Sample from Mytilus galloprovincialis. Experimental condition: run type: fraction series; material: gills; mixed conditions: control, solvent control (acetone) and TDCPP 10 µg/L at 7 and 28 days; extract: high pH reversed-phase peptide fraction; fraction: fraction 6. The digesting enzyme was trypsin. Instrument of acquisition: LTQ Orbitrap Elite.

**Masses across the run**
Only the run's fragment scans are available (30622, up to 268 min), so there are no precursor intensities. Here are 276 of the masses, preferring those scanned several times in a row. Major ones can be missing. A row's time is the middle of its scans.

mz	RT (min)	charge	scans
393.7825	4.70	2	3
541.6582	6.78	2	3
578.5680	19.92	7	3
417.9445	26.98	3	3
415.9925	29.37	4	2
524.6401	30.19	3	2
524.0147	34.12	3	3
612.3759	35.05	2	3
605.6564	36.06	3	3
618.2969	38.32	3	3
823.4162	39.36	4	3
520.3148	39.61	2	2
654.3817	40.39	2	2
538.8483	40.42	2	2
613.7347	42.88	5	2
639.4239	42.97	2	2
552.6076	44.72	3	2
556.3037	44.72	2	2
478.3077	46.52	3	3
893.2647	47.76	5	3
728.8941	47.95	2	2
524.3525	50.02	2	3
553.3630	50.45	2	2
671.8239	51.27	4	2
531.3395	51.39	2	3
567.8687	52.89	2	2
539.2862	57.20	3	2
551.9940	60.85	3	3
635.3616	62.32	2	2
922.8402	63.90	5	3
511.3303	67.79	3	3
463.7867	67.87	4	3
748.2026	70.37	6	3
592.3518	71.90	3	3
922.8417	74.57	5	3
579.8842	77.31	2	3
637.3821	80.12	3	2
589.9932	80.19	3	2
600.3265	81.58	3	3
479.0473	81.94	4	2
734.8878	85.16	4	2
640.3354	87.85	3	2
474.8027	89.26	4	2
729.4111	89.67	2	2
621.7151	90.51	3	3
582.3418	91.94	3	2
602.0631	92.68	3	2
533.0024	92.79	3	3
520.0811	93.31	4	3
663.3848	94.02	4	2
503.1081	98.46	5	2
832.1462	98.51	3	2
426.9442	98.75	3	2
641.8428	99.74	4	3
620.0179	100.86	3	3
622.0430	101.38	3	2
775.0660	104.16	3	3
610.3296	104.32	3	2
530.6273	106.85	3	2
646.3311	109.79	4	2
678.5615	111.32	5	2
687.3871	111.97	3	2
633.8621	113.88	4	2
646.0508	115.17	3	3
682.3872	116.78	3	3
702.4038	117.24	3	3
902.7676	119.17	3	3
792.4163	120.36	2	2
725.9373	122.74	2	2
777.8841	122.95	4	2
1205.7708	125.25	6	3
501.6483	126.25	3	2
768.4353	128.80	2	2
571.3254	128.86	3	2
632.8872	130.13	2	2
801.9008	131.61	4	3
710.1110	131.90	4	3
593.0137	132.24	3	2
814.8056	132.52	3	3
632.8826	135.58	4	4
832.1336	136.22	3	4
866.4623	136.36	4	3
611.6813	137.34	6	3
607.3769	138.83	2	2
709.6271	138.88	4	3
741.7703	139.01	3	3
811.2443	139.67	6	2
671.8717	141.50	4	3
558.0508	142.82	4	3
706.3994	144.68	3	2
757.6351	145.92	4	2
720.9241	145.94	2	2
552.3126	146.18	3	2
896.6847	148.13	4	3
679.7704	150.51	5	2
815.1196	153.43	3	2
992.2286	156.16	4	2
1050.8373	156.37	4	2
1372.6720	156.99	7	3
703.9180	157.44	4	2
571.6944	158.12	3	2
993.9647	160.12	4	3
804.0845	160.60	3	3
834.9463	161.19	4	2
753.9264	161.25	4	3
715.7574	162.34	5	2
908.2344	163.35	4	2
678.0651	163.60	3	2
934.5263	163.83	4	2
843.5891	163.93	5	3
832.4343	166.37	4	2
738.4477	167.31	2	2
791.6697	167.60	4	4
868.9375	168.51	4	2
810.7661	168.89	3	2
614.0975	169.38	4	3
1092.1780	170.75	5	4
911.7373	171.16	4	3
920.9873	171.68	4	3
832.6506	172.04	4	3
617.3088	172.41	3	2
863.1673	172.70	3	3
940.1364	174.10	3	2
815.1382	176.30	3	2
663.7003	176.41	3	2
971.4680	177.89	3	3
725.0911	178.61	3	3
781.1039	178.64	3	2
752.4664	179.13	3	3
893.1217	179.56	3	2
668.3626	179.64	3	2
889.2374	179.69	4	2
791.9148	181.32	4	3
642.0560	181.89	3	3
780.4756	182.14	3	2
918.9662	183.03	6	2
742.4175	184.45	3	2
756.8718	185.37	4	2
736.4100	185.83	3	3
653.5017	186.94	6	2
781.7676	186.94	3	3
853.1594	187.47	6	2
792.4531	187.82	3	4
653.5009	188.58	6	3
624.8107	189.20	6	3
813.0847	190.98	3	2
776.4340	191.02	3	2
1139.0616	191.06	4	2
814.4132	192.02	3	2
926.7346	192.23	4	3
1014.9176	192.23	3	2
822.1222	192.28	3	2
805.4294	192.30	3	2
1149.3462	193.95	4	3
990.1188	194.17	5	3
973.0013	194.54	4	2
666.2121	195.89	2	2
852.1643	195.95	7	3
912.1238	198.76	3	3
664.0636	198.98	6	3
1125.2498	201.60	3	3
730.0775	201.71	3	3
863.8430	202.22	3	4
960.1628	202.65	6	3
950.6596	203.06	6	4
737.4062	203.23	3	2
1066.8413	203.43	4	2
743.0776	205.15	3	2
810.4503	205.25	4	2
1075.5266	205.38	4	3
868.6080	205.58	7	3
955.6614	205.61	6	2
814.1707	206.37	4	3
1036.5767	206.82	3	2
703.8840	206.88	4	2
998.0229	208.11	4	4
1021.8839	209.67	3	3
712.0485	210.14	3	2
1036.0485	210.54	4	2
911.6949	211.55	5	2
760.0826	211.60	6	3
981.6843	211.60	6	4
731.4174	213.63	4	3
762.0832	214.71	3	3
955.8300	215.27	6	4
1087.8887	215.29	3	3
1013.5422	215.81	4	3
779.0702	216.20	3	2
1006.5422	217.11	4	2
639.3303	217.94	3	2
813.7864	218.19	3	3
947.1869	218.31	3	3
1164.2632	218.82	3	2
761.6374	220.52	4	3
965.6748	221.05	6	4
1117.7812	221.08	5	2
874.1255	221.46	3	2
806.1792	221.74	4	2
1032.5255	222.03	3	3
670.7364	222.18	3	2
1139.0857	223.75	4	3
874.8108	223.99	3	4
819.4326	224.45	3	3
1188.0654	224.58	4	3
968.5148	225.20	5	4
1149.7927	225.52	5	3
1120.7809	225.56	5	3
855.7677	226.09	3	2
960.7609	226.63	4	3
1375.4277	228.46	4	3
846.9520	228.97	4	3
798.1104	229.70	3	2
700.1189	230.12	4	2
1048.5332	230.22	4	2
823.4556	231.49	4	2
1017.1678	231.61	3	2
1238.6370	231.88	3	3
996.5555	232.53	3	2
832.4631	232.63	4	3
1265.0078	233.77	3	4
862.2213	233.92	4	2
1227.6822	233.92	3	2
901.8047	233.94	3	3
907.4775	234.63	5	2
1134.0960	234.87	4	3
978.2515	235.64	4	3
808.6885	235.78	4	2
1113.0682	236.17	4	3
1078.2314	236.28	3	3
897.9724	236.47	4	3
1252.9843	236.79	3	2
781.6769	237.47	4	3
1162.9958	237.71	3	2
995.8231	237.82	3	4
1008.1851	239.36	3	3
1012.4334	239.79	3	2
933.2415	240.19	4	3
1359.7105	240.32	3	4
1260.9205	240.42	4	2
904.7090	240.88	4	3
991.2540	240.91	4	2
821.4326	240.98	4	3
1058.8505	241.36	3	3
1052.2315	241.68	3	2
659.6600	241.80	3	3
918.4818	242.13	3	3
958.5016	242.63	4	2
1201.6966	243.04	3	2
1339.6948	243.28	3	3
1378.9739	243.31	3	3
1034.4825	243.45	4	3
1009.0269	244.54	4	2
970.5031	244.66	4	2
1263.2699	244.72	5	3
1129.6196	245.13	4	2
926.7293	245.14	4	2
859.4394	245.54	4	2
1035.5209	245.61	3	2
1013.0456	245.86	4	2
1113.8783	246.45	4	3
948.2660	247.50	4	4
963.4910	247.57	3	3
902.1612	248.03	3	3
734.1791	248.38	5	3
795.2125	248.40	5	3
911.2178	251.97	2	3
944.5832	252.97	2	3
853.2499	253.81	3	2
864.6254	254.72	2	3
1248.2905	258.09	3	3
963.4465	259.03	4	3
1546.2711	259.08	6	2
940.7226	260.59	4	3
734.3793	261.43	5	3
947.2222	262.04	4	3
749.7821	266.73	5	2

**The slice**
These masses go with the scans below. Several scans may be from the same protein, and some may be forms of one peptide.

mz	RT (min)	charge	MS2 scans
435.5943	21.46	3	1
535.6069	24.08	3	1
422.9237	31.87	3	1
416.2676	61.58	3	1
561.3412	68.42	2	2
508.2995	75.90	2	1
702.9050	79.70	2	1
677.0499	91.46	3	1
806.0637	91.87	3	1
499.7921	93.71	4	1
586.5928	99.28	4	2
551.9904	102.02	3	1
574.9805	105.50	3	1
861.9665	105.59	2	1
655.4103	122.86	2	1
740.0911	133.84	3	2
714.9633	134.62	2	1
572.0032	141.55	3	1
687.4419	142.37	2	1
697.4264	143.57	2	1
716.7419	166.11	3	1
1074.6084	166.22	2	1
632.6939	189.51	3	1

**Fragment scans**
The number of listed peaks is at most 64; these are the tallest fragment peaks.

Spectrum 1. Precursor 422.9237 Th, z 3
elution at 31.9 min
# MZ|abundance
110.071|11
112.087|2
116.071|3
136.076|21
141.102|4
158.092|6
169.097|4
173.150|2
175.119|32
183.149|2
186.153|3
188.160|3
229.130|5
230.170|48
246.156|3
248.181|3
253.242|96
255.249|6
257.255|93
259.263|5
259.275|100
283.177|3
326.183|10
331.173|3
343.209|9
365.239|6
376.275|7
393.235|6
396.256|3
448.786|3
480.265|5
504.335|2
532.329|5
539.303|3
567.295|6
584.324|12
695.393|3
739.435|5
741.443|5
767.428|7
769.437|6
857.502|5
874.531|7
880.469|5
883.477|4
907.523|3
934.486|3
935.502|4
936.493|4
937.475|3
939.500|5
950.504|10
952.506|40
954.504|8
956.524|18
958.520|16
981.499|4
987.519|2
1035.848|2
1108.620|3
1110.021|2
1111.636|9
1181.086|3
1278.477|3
Peak assignments:
- 112.087: Imm-R-NH3
- 136.076: Imm-Y
- 158.092: y1-NH3
- 175.119: y1
- 229.130: y2-NH3
- 230.170: tag ion
- 246.156: y2
- 326.183: y3-NH3
- 343.209: y3
- 365.239: a1
- 393.235: b1
- 480.265: b2
- 539.303: a3
- 567.295: b3
- 857.502: y6-NH3
- 874.531: y6
- 907.523: b4-NH3
ID: [TMT6plex]-YSSK[TMT6plex]PAR (99%)

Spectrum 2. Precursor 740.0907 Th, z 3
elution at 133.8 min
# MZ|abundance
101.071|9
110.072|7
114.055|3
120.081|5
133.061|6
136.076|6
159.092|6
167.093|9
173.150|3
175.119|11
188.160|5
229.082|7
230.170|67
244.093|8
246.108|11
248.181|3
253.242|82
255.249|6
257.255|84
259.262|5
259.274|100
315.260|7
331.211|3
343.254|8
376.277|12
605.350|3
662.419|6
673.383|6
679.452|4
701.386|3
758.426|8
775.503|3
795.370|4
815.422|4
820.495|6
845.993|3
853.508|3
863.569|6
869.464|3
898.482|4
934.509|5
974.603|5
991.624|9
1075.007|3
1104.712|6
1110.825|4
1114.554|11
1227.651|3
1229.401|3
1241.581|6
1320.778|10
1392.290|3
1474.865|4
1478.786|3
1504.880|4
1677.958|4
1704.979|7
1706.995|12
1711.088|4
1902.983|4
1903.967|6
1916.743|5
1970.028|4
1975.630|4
Peak assignments:
- 101.071: Imm-Q
- 114.055: b1
- 120.081: Imm-F
- 175.119: y1
- 229.082: b2
- 230.170: tag ion
- 662.419: y3-NH3
- 679.452: y3
- 775.503: y4-NH3
- 863.569: y5
- 898.482: b6
- 974.603: y6-NH3
- 991.624: y6
- 1104.712: y7
- 1114.554: b8
- 1227.651: b9
- 1320.778: y9
ID: [Acetyl]-ADQPSK[TMT6plex]TDIQAIFK[TMT6plex]R (90%)

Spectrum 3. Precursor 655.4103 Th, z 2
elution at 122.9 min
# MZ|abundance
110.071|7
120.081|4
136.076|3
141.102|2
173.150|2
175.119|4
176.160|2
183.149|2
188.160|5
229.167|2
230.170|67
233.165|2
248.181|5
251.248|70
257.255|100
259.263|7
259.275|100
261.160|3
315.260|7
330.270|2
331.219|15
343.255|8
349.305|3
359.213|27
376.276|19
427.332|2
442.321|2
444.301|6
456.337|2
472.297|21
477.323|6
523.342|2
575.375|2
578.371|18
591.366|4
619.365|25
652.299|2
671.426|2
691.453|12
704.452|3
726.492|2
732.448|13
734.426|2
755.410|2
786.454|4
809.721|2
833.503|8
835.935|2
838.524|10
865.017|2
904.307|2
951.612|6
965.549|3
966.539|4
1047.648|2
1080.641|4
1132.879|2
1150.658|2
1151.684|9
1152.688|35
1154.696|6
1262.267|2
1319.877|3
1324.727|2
Peak assignments:
- 120.081: Imm-F
- 230.170: tag ion
- 331.219: a1
- 359.213: b1
- 376.276: y1
- 444.301: a2
- 472.297: b2
- 477.323: y2
- 578.371: y3
- 591.366: a3
- 619.365: b3
- 691.453: y4
- 704.452: a4
- 732.448: b4
- 833.503: b5
- 838.524: y5
- 951.612: y6
ID: [TMT6plex]-EIFITTK[TMT6plex] (99%)

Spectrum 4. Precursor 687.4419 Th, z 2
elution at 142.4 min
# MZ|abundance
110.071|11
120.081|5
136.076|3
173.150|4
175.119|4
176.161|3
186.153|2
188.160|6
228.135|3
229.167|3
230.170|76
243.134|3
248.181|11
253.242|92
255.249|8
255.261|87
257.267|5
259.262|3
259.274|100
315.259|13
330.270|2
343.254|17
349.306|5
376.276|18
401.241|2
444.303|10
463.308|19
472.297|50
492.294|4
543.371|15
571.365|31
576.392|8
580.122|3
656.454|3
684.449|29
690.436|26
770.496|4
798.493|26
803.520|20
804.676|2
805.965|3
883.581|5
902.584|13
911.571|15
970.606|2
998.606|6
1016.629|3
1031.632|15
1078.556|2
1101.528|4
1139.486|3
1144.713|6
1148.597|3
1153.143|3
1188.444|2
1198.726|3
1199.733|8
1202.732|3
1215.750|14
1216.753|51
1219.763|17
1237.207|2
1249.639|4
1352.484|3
Peak assignments:
- 230.170: tag ion
- 315.259: a1
- 343.254: b1
- 376.276: y1
- 444.303: a2
- 463.308: y2
- 472.297: b2
- 543.371: a3
- 571.365: b3
- 576.392: y3
- 656.454: a4
- 684.449: b4
- 690.436: y4
- 770.496: a5
- 798.493: b5
- 803.520: y5
- 883.581: a6
- 902.584: y6
- 911.571: b6
- 998.606: b7
- 1031.632: y7
ID: [TMT6plex]-LEVINLSK[TMT6plex] (99%)

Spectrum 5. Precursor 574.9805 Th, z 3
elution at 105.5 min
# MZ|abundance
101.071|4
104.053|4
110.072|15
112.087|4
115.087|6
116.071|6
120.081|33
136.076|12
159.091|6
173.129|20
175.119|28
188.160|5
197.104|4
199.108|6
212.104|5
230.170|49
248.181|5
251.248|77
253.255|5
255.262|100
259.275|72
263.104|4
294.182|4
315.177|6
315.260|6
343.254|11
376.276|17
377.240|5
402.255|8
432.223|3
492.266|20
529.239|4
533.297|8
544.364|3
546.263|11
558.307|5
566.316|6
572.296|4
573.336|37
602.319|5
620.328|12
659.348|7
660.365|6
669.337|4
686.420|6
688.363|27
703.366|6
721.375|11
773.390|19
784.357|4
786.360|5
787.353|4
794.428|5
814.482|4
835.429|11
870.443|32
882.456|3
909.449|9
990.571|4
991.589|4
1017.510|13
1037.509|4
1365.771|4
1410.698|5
Peak assignments:
- 101.071: Imm-Q
- 104.053: Imm-M
- 112.087: Imm-R-NH3
- 175.119: y1
- 230.170: tag ion
- 402.255: b2
- 533.297: b3
- 573.336: y5
- 602.319: b4-H2O
- 620.328: b4
- 686.420: y6
- 703.366: b5-H2O
- 721.375: b5
- 814.482: y7
- 909.449: b7
- 1037.509: b8
ID: [TMT6plex]-ATMSTTSQLPTISR (99%)

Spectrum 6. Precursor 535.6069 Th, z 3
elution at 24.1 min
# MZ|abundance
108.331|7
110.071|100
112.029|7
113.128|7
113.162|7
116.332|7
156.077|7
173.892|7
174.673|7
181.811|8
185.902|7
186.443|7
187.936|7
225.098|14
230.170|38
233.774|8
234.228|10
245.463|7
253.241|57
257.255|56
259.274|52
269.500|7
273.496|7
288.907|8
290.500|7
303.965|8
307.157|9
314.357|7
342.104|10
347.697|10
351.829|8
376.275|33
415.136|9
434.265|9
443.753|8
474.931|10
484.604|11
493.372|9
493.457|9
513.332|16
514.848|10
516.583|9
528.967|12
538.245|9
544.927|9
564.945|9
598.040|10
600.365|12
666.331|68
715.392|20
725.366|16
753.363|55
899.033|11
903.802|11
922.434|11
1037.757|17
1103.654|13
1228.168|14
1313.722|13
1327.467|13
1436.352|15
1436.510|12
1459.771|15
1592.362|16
Peak assignments:
- 110.071: Imm-H
- 230.170: tag ion
- 376.275: y1
- 513.332: y2
- 600.365: y3
- 666.331: b4
- 715.392: y4
- 725.366: a5
- 753.363: b5
ID: [TMT6plex]-TYGDSHDSHK[TMT6plex] (99%)

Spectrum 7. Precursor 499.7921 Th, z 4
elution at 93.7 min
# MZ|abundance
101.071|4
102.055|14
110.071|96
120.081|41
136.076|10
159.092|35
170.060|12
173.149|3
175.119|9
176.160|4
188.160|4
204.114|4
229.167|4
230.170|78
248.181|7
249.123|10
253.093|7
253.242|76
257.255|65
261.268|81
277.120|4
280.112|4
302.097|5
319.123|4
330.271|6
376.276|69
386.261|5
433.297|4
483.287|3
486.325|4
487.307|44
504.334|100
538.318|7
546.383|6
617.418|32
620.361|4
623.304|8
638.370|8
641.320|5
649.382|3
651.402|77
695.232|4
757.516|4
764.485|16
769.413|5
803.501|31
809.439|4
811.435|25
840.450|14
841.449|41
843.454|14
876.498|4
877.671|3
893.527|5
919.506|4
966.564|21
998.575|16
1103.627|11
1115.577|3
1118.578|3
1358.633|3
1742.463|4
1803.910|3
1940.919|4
Peak assignments:
- 101.071: Imm-Q
- 102.055: Imm-E
- 110.071: Imm-H
- 120.081: Imm-F
- 136.076: Imm-Y
- 230.170: tag ion
- 376.276: y1
- 486.325: y2-H2O
- 487.307: y2-NH3
- 504.334: y2
- 617.418: y3
- 764.485: y4
- 803.501: b3
- 876.498: y5-NH3
- 893.527: y5
- 966.564: b4
- 998.575: prec++
- 1103.627: b5
ID: [TMT6plex]-TK[TMT6plex]DYHEFIQK[TMT6plex] (99%)

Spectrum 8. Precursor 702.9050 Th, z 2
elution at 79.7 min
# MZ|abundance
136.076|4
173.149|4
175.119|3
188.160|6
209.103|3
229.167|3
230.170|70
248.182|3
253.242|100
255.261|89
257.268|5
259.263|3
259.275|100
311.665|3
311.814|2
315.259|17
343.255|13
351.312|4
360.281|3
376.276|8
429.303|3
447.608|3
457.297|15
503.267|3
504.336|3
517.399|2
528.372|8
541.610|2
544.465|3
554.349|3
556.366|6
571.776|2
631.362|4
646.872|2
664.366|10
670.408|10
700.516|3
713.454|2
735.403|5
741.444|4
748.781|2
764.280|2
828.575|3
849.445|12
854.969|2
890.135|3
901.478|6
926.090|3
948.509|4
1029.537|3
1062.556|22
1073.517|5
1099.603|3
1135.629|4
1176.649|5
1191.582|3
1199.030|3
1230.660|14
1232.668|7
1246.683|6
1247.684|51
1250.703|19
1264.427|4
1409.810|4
Peak assignments:
- 230.170: tag ion
- 315.259: a1
- 343.255: b1
- 376.276: y1
- 429.303: a2
- 457.297: b2
- 504.336: y2
- 528.372: a3
- 556.366: b3
- 664.366: y3
- 670.408: b4
- 713.454: a5
- 735.403: y4
- 741.444: b5
- 849.445: y5
- 901.478: b6
- 948.509: y6
- 1029.537: b7
- 1062.556: y7
ID: [TMT6plex]-INVNAC[Carbamidomethyl]QK[TMT6plex] (99%)

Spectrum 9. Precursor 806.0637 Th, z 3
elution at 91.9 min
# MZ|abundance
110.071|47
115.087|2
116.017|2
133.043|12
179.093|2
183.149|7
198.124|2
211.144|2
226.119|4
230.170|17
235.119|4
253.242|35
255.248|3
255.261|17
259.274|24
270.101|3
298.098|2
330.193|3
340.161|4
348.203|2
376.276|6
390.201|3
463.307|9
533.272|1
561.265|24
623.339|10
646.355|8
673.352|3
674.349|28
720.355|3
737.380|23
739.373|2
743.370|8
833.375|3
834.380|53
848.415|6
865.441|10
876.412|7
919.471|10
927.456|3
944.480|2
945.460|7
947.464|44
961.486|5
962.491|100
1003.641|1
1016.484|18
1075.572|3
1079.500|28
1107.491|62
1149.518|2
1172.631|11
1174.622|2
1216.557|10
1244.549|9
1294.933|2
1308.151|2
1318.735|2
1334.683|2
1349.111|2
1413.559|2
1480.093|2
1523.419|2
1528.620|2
Peak assignments:
- 110.071: Imm-H
- 133.043: Imm-C(cam)
- 183.149: int(PI-CO)
- 198.124: int(PQ-CO)
- 211.144: int(PI)
- 226.119: int(PQ)
- 230.170: tag ion
- 235.119: int(HP)
- 270.101: int(C[Carbamidomethyl]H-CO)
- 298.098: int(C[Carbamidomethyl]H)
- 340.161: int(PQN)
- 348.203: int(HPI)
- 376.276: y1
- 390.201: b1
- 463.307: y2
- 533.272: a3
- 561.265: b3
- 623.339: y3
- 646.355: a4
- 674.349: b4
- 720.355: y4-NH3
- 737.380: y4
- 834.380: b5
- 848.415: y5-NH3
- 865.441: y5
- 919.471: a6
- 944.480: y6-H2O
- 945.460: y6-NH3
- 947.464: b6
- 962.491: y6
- 1075.572: y7
- 1079.500: a7
- 1107.491: b7
- 1172.631: y8
- 1216.557: a8
- 1244.549: b8
ID: [TMT6plex]-C[Carbamidomethyl]GNIC[Carbamidomethyl]LC[Carbamidomethyl]HPIPQNC[Carbamidomethyl]SK[TMT6plex] (99%)

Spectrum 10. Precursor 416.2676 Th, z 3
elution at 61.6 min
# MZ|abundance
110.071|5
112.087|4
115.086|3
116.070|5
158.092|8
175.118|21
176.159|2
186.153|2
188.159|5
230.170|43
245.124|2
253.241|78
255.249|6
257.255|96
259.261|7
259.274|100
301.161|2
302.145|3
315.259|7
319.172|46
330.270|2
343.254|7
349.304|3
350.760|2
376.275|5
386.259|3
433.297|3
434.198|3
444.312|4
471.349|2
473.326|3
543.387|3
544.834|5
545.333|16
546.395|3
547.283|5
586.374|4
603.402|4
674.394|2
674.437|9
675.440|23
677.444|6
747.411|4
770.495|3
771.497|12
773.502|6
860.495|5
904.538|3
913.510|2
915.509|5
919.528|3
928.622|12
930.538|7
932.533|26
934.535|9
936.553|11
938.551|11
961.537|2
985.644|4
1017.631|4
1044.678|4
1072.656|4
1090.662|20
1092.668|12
Peak assignments:
- 112.087: Imm-R-NH3
- 158.092: y1-NH3
- 175.118: y1
- 230.170: tag ion
- 245.124: y2-NH3
- 301.161: y3-H2O
- 302.145: y3-NH3
- 315.259: a1
- 319.172: y3
- 343.254: b1
- 350.760: b2++
- 434.198: y4
- 547.283: y5
- 904.538: y6
- 928.622: b4
- 985.644: b5
ID: [TMT6plex]-IK[TMT6plex]LDGSR (99%)

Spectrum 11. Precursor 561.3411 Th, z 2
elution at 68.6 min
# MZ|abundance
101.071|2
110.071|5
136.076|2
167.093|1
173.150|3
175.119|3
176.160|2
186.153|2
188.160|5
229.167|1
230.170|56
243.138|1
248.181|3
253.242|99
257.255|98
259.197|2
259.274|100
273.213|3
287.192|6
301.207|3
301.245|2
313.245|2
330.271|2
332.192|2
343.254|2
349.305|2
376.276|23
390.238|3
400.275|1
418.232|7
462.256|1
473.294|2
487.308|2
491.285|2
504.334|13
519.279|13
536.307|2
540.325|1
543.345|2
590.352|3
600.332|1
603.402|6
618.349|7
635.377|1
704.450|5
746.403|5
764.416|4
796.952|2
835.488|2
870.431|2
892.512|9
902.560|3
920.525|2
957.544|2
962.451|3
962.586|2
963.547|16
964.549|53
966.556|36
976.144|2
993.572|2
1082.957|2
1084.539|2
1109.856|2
Peak assignments: none made
ID: not identified

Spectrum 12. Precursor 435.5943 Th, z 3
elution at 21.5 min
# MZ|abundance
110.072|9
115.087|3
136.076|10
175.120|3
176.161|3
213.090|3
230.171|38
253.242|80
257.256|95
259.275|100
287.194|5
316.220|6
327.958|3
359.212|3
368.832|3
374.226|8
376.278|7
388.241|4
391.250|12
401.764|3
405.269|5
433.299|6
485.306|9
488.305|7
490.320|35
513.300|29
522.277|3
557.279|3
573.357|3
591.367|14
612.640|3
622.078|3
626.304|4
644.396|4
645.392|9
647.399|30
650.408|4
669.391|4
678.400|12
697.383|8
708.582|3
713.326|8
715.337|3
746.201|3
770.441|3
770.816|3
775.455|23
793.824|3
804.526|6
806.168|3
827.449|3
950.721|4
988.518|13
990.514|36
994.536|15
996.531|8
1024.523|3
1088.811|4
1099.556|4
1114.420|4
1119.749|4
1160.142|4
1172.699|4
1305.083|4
Peak assignments:
- 230.171: tag ion
- 287.194: b1
- 374.226: b2
- 376.278: y1
- 433.299: y2
- 490.320: y3
- 513.300: b3-NH3
- 573.357: y4-H2O
- 591.367: y4
- 678.400: y5
- 697.383: b5-NH3
- 775.455: y6
ID: [TMT6plex]-GSRPSTGGK[TMT6plex] (99%)

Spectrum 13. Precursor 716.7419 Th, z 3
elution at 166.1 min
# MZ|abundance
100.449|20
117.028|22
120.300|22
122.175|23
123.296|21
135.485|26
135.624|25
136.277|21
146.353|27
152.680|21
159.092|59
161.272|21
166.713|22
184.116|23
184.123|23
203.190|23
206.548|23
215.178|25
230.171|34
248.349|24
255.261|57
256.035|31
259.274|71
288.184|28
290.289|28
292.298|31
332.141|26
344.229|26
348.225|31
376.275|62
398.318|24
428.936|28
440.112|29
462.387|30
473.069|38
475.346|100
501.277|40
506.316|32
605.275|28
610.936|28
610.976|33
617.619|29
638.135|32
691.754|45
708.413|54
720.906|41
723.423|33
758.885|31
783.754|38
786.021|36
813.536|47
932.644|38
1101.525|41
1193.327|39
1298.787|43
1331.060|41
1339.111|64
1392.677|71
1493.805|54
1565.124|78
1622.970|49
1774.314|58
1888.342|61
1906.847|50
Peak assignments:
- 159.092: Imm-W
- 230.171: tag ion
- 376.275: y1
- 475.346: y2
- 506.316: b2
- 708.413: b4
- 720.906: y11++
- 813.536: y6
ID: [TMT6plex]-YLTTPTNEWGPALVK[TMT6plex] (90%)

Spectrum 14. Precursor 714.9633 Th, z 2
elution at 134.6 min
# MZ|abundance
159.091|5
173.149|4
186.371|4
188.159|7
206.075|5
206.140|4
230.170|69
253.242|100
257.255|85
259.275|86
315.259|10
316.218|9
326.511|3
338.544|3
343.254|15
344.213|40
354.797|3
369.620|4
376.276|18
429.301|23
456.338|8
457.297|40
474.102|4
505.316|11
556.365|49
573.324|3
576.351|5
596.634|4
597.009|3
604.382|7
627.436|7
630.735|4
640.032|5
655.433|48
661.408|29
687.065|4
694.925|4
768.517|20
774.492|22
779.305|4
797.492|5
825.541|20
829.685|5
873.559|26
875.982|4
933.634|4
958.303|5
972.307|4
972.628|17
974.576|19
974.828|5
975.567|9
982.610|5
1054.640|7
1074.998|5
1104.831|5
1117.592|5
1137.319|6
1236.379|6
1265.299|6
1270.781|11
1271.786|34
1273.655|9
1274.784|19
Peak assignments:
- 230.170: tag ion
- 316.218: a1
- 344.213: b1
- 376.276: y1
- 429.301: a2
- 457.297: b2
- 505.316: y2
- 556.365: b3
- 604.382: y3
- 627.436: a4
- 655.433: b4
- 661.408: y4
- 768.517: b5
- 774.492: y5
- 825.541: b6
- 873.559: y6
- 972.628: y7
ID: [TMT6plex]-NIVVLGVEK[TMT6plex] (99%)

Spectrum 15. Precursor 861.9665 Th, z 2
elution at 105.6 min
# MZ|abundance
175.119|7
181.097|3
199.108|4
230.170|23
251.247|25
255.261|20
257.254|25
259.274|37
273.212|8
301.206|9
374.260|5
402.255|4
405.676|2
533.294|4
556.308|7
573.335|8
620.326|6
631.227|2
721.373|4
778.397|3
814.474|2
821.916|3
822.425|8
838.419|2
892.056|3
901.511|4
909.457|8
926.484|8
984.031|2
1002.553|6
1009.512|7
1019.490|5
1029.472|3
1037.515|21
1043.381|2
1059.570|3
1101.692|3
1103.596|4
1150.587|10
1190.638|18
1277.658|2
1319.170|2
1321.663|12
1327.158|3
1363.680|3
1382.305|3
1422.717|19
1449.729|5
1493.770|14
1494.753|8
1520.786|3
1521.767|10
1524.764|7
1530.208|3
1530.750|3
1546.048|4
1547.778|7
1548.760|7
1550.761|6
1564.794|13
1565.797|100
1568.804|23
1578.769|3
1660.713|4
Same neutral mass as scan 5, at another charge and at about the same time. The peaks in common include scan 5's b3, b4, b5, b7, b8, y1, y5 and y7.
Peak assignments:
- 175.119: y1
- 230.170: tag ion
- 273.212: a1
- 301.206: b1
- 374.260: a2
- 402.255: b2
- 533.294: b3
- 556.308: y5-NH3
- 573.335: y5
- 620.326: b4
- 721.373: b5
- 814.474: y7
- 822.425: b6
- 901.511: y8
- 909.457: b7
- 1002.553: y9
- 1009.512: a8
- 1019.490: b8-H2O
- 1037.515: b8
- 1103.596: y10
- 1150.587: b9
- 1190.638: y11
- 1321.663: y12
- 1422.717: y13
ID: [TMT6plex]-ATMSTTSQLPTISR (99%)

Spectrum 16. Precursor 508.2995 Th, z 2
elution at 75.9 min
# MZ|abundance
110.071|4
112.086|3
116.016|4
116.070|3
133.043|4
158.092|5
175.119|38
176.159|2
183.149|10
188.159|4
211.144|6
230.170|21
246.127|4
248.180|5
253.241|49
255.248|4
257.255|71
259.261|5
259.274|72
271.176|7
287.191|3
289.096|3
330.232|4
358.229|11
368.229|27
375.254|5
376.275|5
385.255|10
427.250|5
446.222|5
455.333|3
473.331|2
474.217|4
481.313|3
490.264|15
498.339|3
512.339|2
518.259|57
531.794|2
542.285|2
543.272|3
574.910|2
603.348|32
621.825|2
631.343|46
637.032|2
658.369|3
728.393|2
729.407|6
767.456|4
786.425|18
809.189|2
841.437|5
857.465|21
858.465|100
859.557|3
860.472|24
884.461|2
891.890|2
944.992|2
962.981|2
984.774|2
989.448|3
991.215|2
Peak assignments:
- 112.086: Imm-R-NH3
- 133.043: Imm-C(cam)
- 158.092: y1-NH3
- 175.119: y1
- 230.170: tag ion
- 271.176: y2-NH3
- 287.191: b1
- 330.232: a2
- 358.229: b2
- 368.229: y3-NH3
- 385.255: y3
- 481.313: y4-NH3
- 490.264: a3
- 498.339: y4
- 518.259: b3
- 603.348: a4
- 631.343: b4
- 658.369: y5
- 728.393: b5
- 729.407: y6
ID: [TMT6plex]-GAC[Carbamidomethyl]IPLR (99%)

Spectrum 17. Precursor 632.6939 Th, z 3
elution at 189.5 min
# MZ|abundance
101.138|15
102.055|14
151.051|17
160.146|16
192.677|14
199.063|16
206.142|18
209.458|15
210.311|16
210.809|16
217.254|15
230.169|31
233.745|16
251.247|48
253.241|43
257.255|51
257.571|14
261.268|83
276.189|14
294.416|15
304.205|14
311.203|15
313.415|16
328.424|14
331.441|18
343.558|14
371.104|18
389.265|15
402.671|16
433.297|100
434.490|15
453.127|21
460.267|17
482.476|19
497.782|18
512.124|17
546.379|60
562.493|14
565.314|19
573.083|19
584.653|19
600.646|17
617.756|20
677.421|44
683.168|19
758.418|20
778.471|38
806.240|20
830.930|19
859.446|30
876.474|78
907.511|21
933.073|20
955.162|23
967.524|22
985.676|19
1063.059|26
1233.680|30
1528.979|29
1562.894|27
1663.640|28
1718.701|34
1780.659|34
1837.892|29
Peak assignments:
- 102.055: Imm-E
- 230.169: tag ion
- 433.297: y2
- 546.379: y3
- 677.421: y4
- 778.471: y5
- 859.446: b5-NH3
- 876.474: b5
- 907.511: y6
ID: [TMT6plex]-RFLDDIETMIGK[TMT6plex] (99%)

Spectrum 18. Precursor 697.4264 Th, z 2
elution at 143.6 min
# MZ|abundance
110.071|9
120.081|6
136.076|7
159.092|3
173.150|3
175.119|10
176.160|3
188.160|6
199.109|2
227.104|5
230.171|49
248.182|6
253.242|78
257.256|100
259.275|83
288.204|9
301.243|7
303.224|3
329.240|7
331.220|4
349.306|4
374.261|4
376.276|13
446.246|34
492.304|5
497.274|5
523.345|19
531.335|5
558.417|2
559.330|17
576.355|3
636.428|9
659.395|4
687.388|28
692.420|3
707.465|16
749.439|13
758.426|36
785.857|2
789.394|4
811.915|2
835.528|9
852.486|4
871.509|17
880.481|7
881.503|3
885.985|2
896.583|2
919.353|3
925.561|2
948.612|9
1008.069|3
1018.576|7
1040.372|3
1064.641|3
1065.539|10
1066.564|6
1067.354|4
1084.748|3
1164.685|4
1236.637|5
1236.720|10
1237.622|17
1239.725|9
Peak assignments:
- 120.081: Imm-F
- 230.171: tag ion
- 303.224: a1
- 331.220: b1
- 376.276: y1
- 446.246: b2
- 523.345: y2
- 531.335: a3
- 559.330: b3
- 636.428: y3
- 659.395: a4
- 687.388: b4
- 707.465: y4
- 758.426: b5
- 835.528: y5
- 871.509: b6
- 948.612: y6
- 1018.576: b7
ID: [TMT6plex]-TDIQAIFK[TMT6plex] (99%)

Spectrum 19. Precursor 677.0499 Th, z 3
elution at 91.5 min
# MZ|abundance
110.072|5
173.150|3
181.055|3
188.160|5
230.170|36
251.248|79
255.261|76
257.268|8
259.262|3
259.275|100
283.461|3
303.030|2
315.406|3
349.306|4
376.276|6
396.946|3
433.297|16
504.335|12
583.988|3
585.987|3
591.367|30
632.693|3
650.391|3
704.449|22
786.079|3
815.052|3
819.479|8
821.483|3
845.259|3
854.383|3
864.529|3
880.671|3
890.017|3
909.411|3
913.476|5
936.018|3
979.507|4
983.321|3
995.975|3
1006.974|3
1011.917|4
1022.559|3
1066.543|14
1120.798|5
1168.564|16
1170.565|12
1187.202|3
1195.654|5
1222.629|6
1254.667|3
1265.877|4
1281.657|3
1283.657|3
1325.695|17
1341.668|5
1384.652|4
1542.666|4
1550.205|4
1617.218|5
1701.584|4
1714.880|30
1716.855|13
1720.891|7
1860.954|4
Peak assignments:
- 230.170: tag ion
- 376.276: y1
- 433.297: y2
- 504.335: y3
- 591.367: y4
- 704.449: y5
- 819.479: y6
- 864.529: b4
- 979.507: y7
- 1066.543: y8
- 1222.629: y10
- 1325.695: b8
ID: [TMT6plex]-GK[TMT6plex]YGVSC[Carbamidomethyl]DLSAGK[TMT6plex] (99%)

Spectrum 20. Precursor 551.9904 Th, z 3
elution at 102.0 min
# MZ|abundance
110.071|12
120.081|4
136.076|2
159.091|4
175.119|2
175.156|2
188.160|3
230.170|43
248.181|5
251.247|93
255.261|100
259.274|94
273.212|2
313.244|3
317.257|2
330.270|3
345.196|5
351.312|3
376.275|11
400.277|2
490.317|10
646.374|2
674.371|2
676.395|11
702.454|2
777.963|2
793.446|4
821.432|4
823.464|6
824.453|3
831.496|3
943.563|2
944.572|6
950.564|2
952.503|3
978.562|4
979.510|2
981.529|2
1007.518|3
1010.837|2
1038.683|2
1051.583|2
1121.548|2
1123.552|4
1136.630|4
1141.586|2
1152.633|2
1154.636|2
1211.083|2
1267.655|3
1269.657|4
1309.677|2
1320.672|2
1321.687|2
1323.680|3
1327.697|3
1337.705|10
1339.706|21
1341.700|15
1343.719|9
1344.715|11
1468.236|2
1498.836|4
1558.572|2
Peak assignments:
- 120.081: Imm-F
- 159.091: Imm-W
- 230.170: tag ion
- 345.196: b1
- 376.275: y1
- 490.317: y2
- 646.374: y6-H2O++
- 676.395: y3
- 702.454: b2
- 823.464: y4
- 831.496: b3
- 950.564: a4
- 952.503: y5
- 978.562: b4
ID: [TMT6plex]-DK[TMT6plex]EFWNK[TMT6plex] (90%)

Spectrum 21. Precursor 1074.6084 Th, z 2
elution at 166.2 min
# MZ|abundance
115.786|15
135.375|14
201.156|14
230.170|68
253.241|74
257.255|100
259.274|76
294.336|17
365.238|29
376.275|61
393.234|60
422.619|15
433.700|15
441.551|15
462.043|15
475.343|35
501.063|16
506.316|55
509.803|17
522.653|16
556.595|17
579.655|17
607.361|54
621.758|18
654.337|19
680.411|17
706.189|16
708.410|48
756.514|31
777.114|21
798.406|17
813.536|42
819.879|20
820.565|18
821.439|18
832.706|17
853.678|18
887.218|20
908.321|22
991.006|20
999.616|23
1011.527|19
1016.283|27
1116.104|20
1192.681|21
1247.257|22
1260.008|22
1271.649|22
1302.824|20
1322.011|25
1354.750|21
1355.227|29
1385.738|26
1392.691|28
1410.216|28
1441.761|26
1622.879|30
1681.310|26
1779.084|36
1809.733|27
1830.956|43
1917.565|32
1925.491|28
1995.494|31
The same neutral mass as scan 13, at another charge and at about the same time. Shared peaks include scan 13's b2, b4, y1, y2 and y6.
Peak assignments:
- 230.170: tag ion
- 365.238: a1
- 376.275: y1
- 393.234: b1
- 475.343: y2
- 506.316: b2
- 607.361: b3
- 680.411: a4
- 708.410: b4
- 756.514: y5
- 813.536: y6
- 999.616: y7
- 1392.691: b10
ID: [TMT6plex]-YLTTPTNEWGPALVK[TMT6plex] (99%)

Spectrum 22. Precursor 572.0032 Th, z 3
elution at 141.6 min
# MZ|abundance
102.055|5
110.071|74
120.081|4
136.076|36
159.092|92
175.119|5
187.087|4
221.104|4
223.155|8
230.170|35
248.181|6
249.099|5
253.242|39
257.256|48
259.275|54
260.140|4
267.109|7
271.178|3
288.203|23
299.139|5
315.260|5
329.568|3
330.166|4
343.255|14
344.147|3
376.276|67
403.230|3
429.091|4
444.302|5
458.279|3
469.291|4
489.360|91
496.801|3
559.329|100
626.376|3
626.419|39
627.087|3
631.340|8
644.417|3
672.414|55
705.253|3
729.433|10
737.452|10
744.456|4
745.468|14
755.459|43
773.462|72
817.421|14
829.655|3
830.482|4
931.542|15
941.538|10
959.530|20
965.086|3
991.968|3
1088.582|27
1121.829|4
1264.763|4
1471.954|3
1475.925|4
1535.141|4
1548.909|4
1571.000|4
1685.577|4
Peak assignments:
- 102.055: Imm-E
- 110.071: Imm-H
- 159.092: Imm-W
- 230.170: tag ion
- 249.099: int(EH-H2O)
- 267.109: int(EH)
- 315.260: a1
- 330.166: int(TDL)
- 343.255: b1
- 376.276: y1
- 444.302: b2
- 489.360: y2
- 559.329: b3
- 626.419: y3
- 644.417: a4
- 672.414: b4
- 737.452: y4-H2O
- 745.468: a5
- 755.459: y4
- 773.462: b5
- 941.538: y5
- 1088.582: b7
ID: [TMT6plex]-ITDLTWEHLK[TMT6plex] (99%)

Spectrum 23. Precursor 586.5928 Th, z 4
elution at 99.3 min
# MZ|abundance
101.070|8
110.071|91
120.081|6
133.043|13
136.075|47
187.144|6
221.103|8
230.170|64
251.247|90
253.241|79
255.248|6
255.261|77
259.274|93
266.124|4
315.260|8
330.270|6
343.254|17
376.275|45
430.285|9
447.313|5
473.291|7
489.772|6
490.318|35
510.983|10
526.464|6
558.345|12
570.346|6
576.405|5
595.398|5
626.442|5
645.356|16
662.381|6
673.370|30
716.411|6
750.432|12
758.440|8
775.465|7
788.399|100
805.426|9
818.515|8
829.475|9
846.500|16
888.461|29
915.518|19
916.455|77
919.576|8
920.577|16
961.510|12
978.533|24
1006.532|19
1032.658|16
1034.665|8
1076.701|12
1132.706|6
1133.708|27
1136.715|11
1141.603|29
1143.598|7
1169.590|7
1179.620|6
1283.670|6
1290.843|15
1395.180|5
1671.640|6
Peak assignments:
- 101.070: Imm-Q
- 110.071: Imm-H
- 230.170: tag ion
- 315.260: a1
- 343.254: b1
- 376.275: y1
- 430.285: b2
- 558.345: b3
- 595.398: y6++
- 673.370: b4
- 788.399: b5
- 888.461: a6
- 916.455: b6
- 1076.701: y5
- 1290.843: y7
ID: [TMT6plex]-LSQDDQHTITELK[TMT6plex]K[TMT6plex] (99%)

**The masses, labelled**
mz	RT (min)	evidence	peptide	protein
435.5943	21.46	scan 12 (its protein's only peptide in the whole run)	[TMT6plex]-GSRPSTGGK[TMT6plex]	TFIIS N-terminal domain-containing protein (A0A8B6EA61) (rests on one peptide)
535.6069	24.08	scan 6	[TMT6plex]-TYGDSHDSHK[TMT6plex]	Metalloendopeptidase (A0A8B6E910)
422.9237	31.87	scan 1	[TMT6plex]-YSSK[TMT6plex]PAR	ADP-ribosylation factor GTPase-activating protein 2/3 (A0A8B6GV74)
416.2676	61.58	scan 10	[TMT6plex]-IK[TMT6plex]LDGSR	40S ribosomal protein S7 (A0A8B6BS10)
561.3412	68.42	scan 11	unknown	-
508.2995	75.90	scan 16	[TMT6plex]-GAC[Carbamidomethyl]IPLR	S-adenosylmethionine synthase (A0A8B6BFG4)
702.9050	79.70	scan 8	[TMT6plex]-INVNAC[Carbamidomethyl]QK[TMT6plex]	OTU domain-containing protein (A0A8B6EVV0)
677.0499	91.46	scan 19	[TMT6plex]-GK[TMT6plex]YGVSC[Carbamidomethyl]DLSAGK[TMT6plex]	Sulfhydryl light chain (A0A8B6HRK0)
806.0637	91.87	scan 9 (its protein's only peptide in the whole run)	[TMT6plex]-C[Carbamidomethyl]GNIC[Carbamidomethyl]LC[Carbamidomethyl]HPIPQNC[Carbamidomethyl]SK[TMT6plex]	Uncharacterized protein (A0A8B6BXB2) (rests on one peptide)
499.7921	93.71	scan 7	[TMT6plex]-TK[TMT6plex]DYHEFIQK[TMT6plex]	Uncharacterized protein (A0A8B6DE94)
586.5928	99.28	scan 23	[TMT6plex]-LSQDDQHTITELK[TMT6plex]K[TMT6plex]	Cilia- and flagella-associated protein 58 central coiled coil domain-containing protein (A0A8B6DNA9)
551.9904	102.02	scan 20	[TMT6plex]-DK[TMT6plex]EFWNK[TMT6plex]	Uncharacterized protein (A0A8B6DE94)
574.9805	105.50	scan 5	[TMT6plex]-ATMSTTSQLPTISR	a variant or close relative of Metalloendopeptidase (A0A8B6E910)
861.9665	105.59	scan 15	[TMT6plex]-ATMSTTSQLPTISR	a variant or close relative of Metalloendopeptidase (A0A8B6E910)
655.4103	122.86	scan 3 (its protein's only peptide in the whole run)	[TMT6plex]-EIFITTK[TMT6plex]	Aldehyde reductase (A0A8B6BID4) (rests on one peptide)
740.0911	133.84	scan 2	[Acetyl]-ADQPSK[TMT6plex]TDIQAIFK[TMT6plex]R	ADP-ribosylation factor GTPase-activating protein 2/3 (A0A8B6GV74)
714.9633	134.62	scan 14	[TMT6plex]-NIVVLGVEK[TMT6plex]	Proteasome subunit alpha type (A0A8B6HUT7)
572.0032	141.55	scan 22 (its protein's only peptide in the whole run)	[TMT6plex]-ITDLTWEHLK[TMT6plex]	Presequence protease, mitochondrial (A0A8B6HQP2) (rests on one peptide)
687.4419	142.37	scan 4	[TMT6plex]-LEVINLSK[TMT6plex]	Cilia- and flagella-associated protein 58 central coiled coil domain-containing protein (A0A8B6DNA9)
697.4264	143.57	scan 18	[TMT6plex]-TDIQAIFK[TMT6plex]	ADP-ribosylation factor GTPase-activating protein 2/3 (A0A8B6GV74)
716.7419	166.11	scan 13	[TMT6plex]-YLTTPTNEWGPALVK[TMT6plex]	Transporter (A0A8B6D558)
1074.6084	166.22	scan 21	[TMT6plex]-YLTTPTNEWGPALVK[TMT6plex]	Transporter (A0A8B6D558)
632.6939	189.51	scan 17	[TMT6plex]-RFLDDIETMIGK[TMT6plex]	Transporter (A0A8B6D558)

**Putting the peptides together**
- Scans 1, 2 and 18: 3 peptides of ADP-ribosylation factor GTPase-activating protein 2/3 (MGAL_10B027354, A0A8B6GV74). These scans cover residues 2-16 and 351-357 of its 541 residues.
- Scans 4 and 23: 2 peptides of Cilia- and flagella-associated protein 58 central coiled coil domain-containing protein (MGAL_10B051439, A0A8B6DNA9). These scans cover residues 85-98 and 126-133 of its 876 residues.
- Scans 5, 6 and 15: 2 peptides of Metalloendopeptidase (MGAL_10B089820, A0A8B6E910) or of its close relatives.
- Scans 7 and 20: 2 peptides of Uncharacterized protein (MGAL_10B092277B, A0A8B6DE94). These scans cover residues 11-17 and 86-95 of its 234 residues.
- Scans 13, 17 and 21: 2 peptides of Transporter (MGAL_10B083936, A0A8B6D558). These scans cover residues 519-530 and 620-634 of its 689 residues.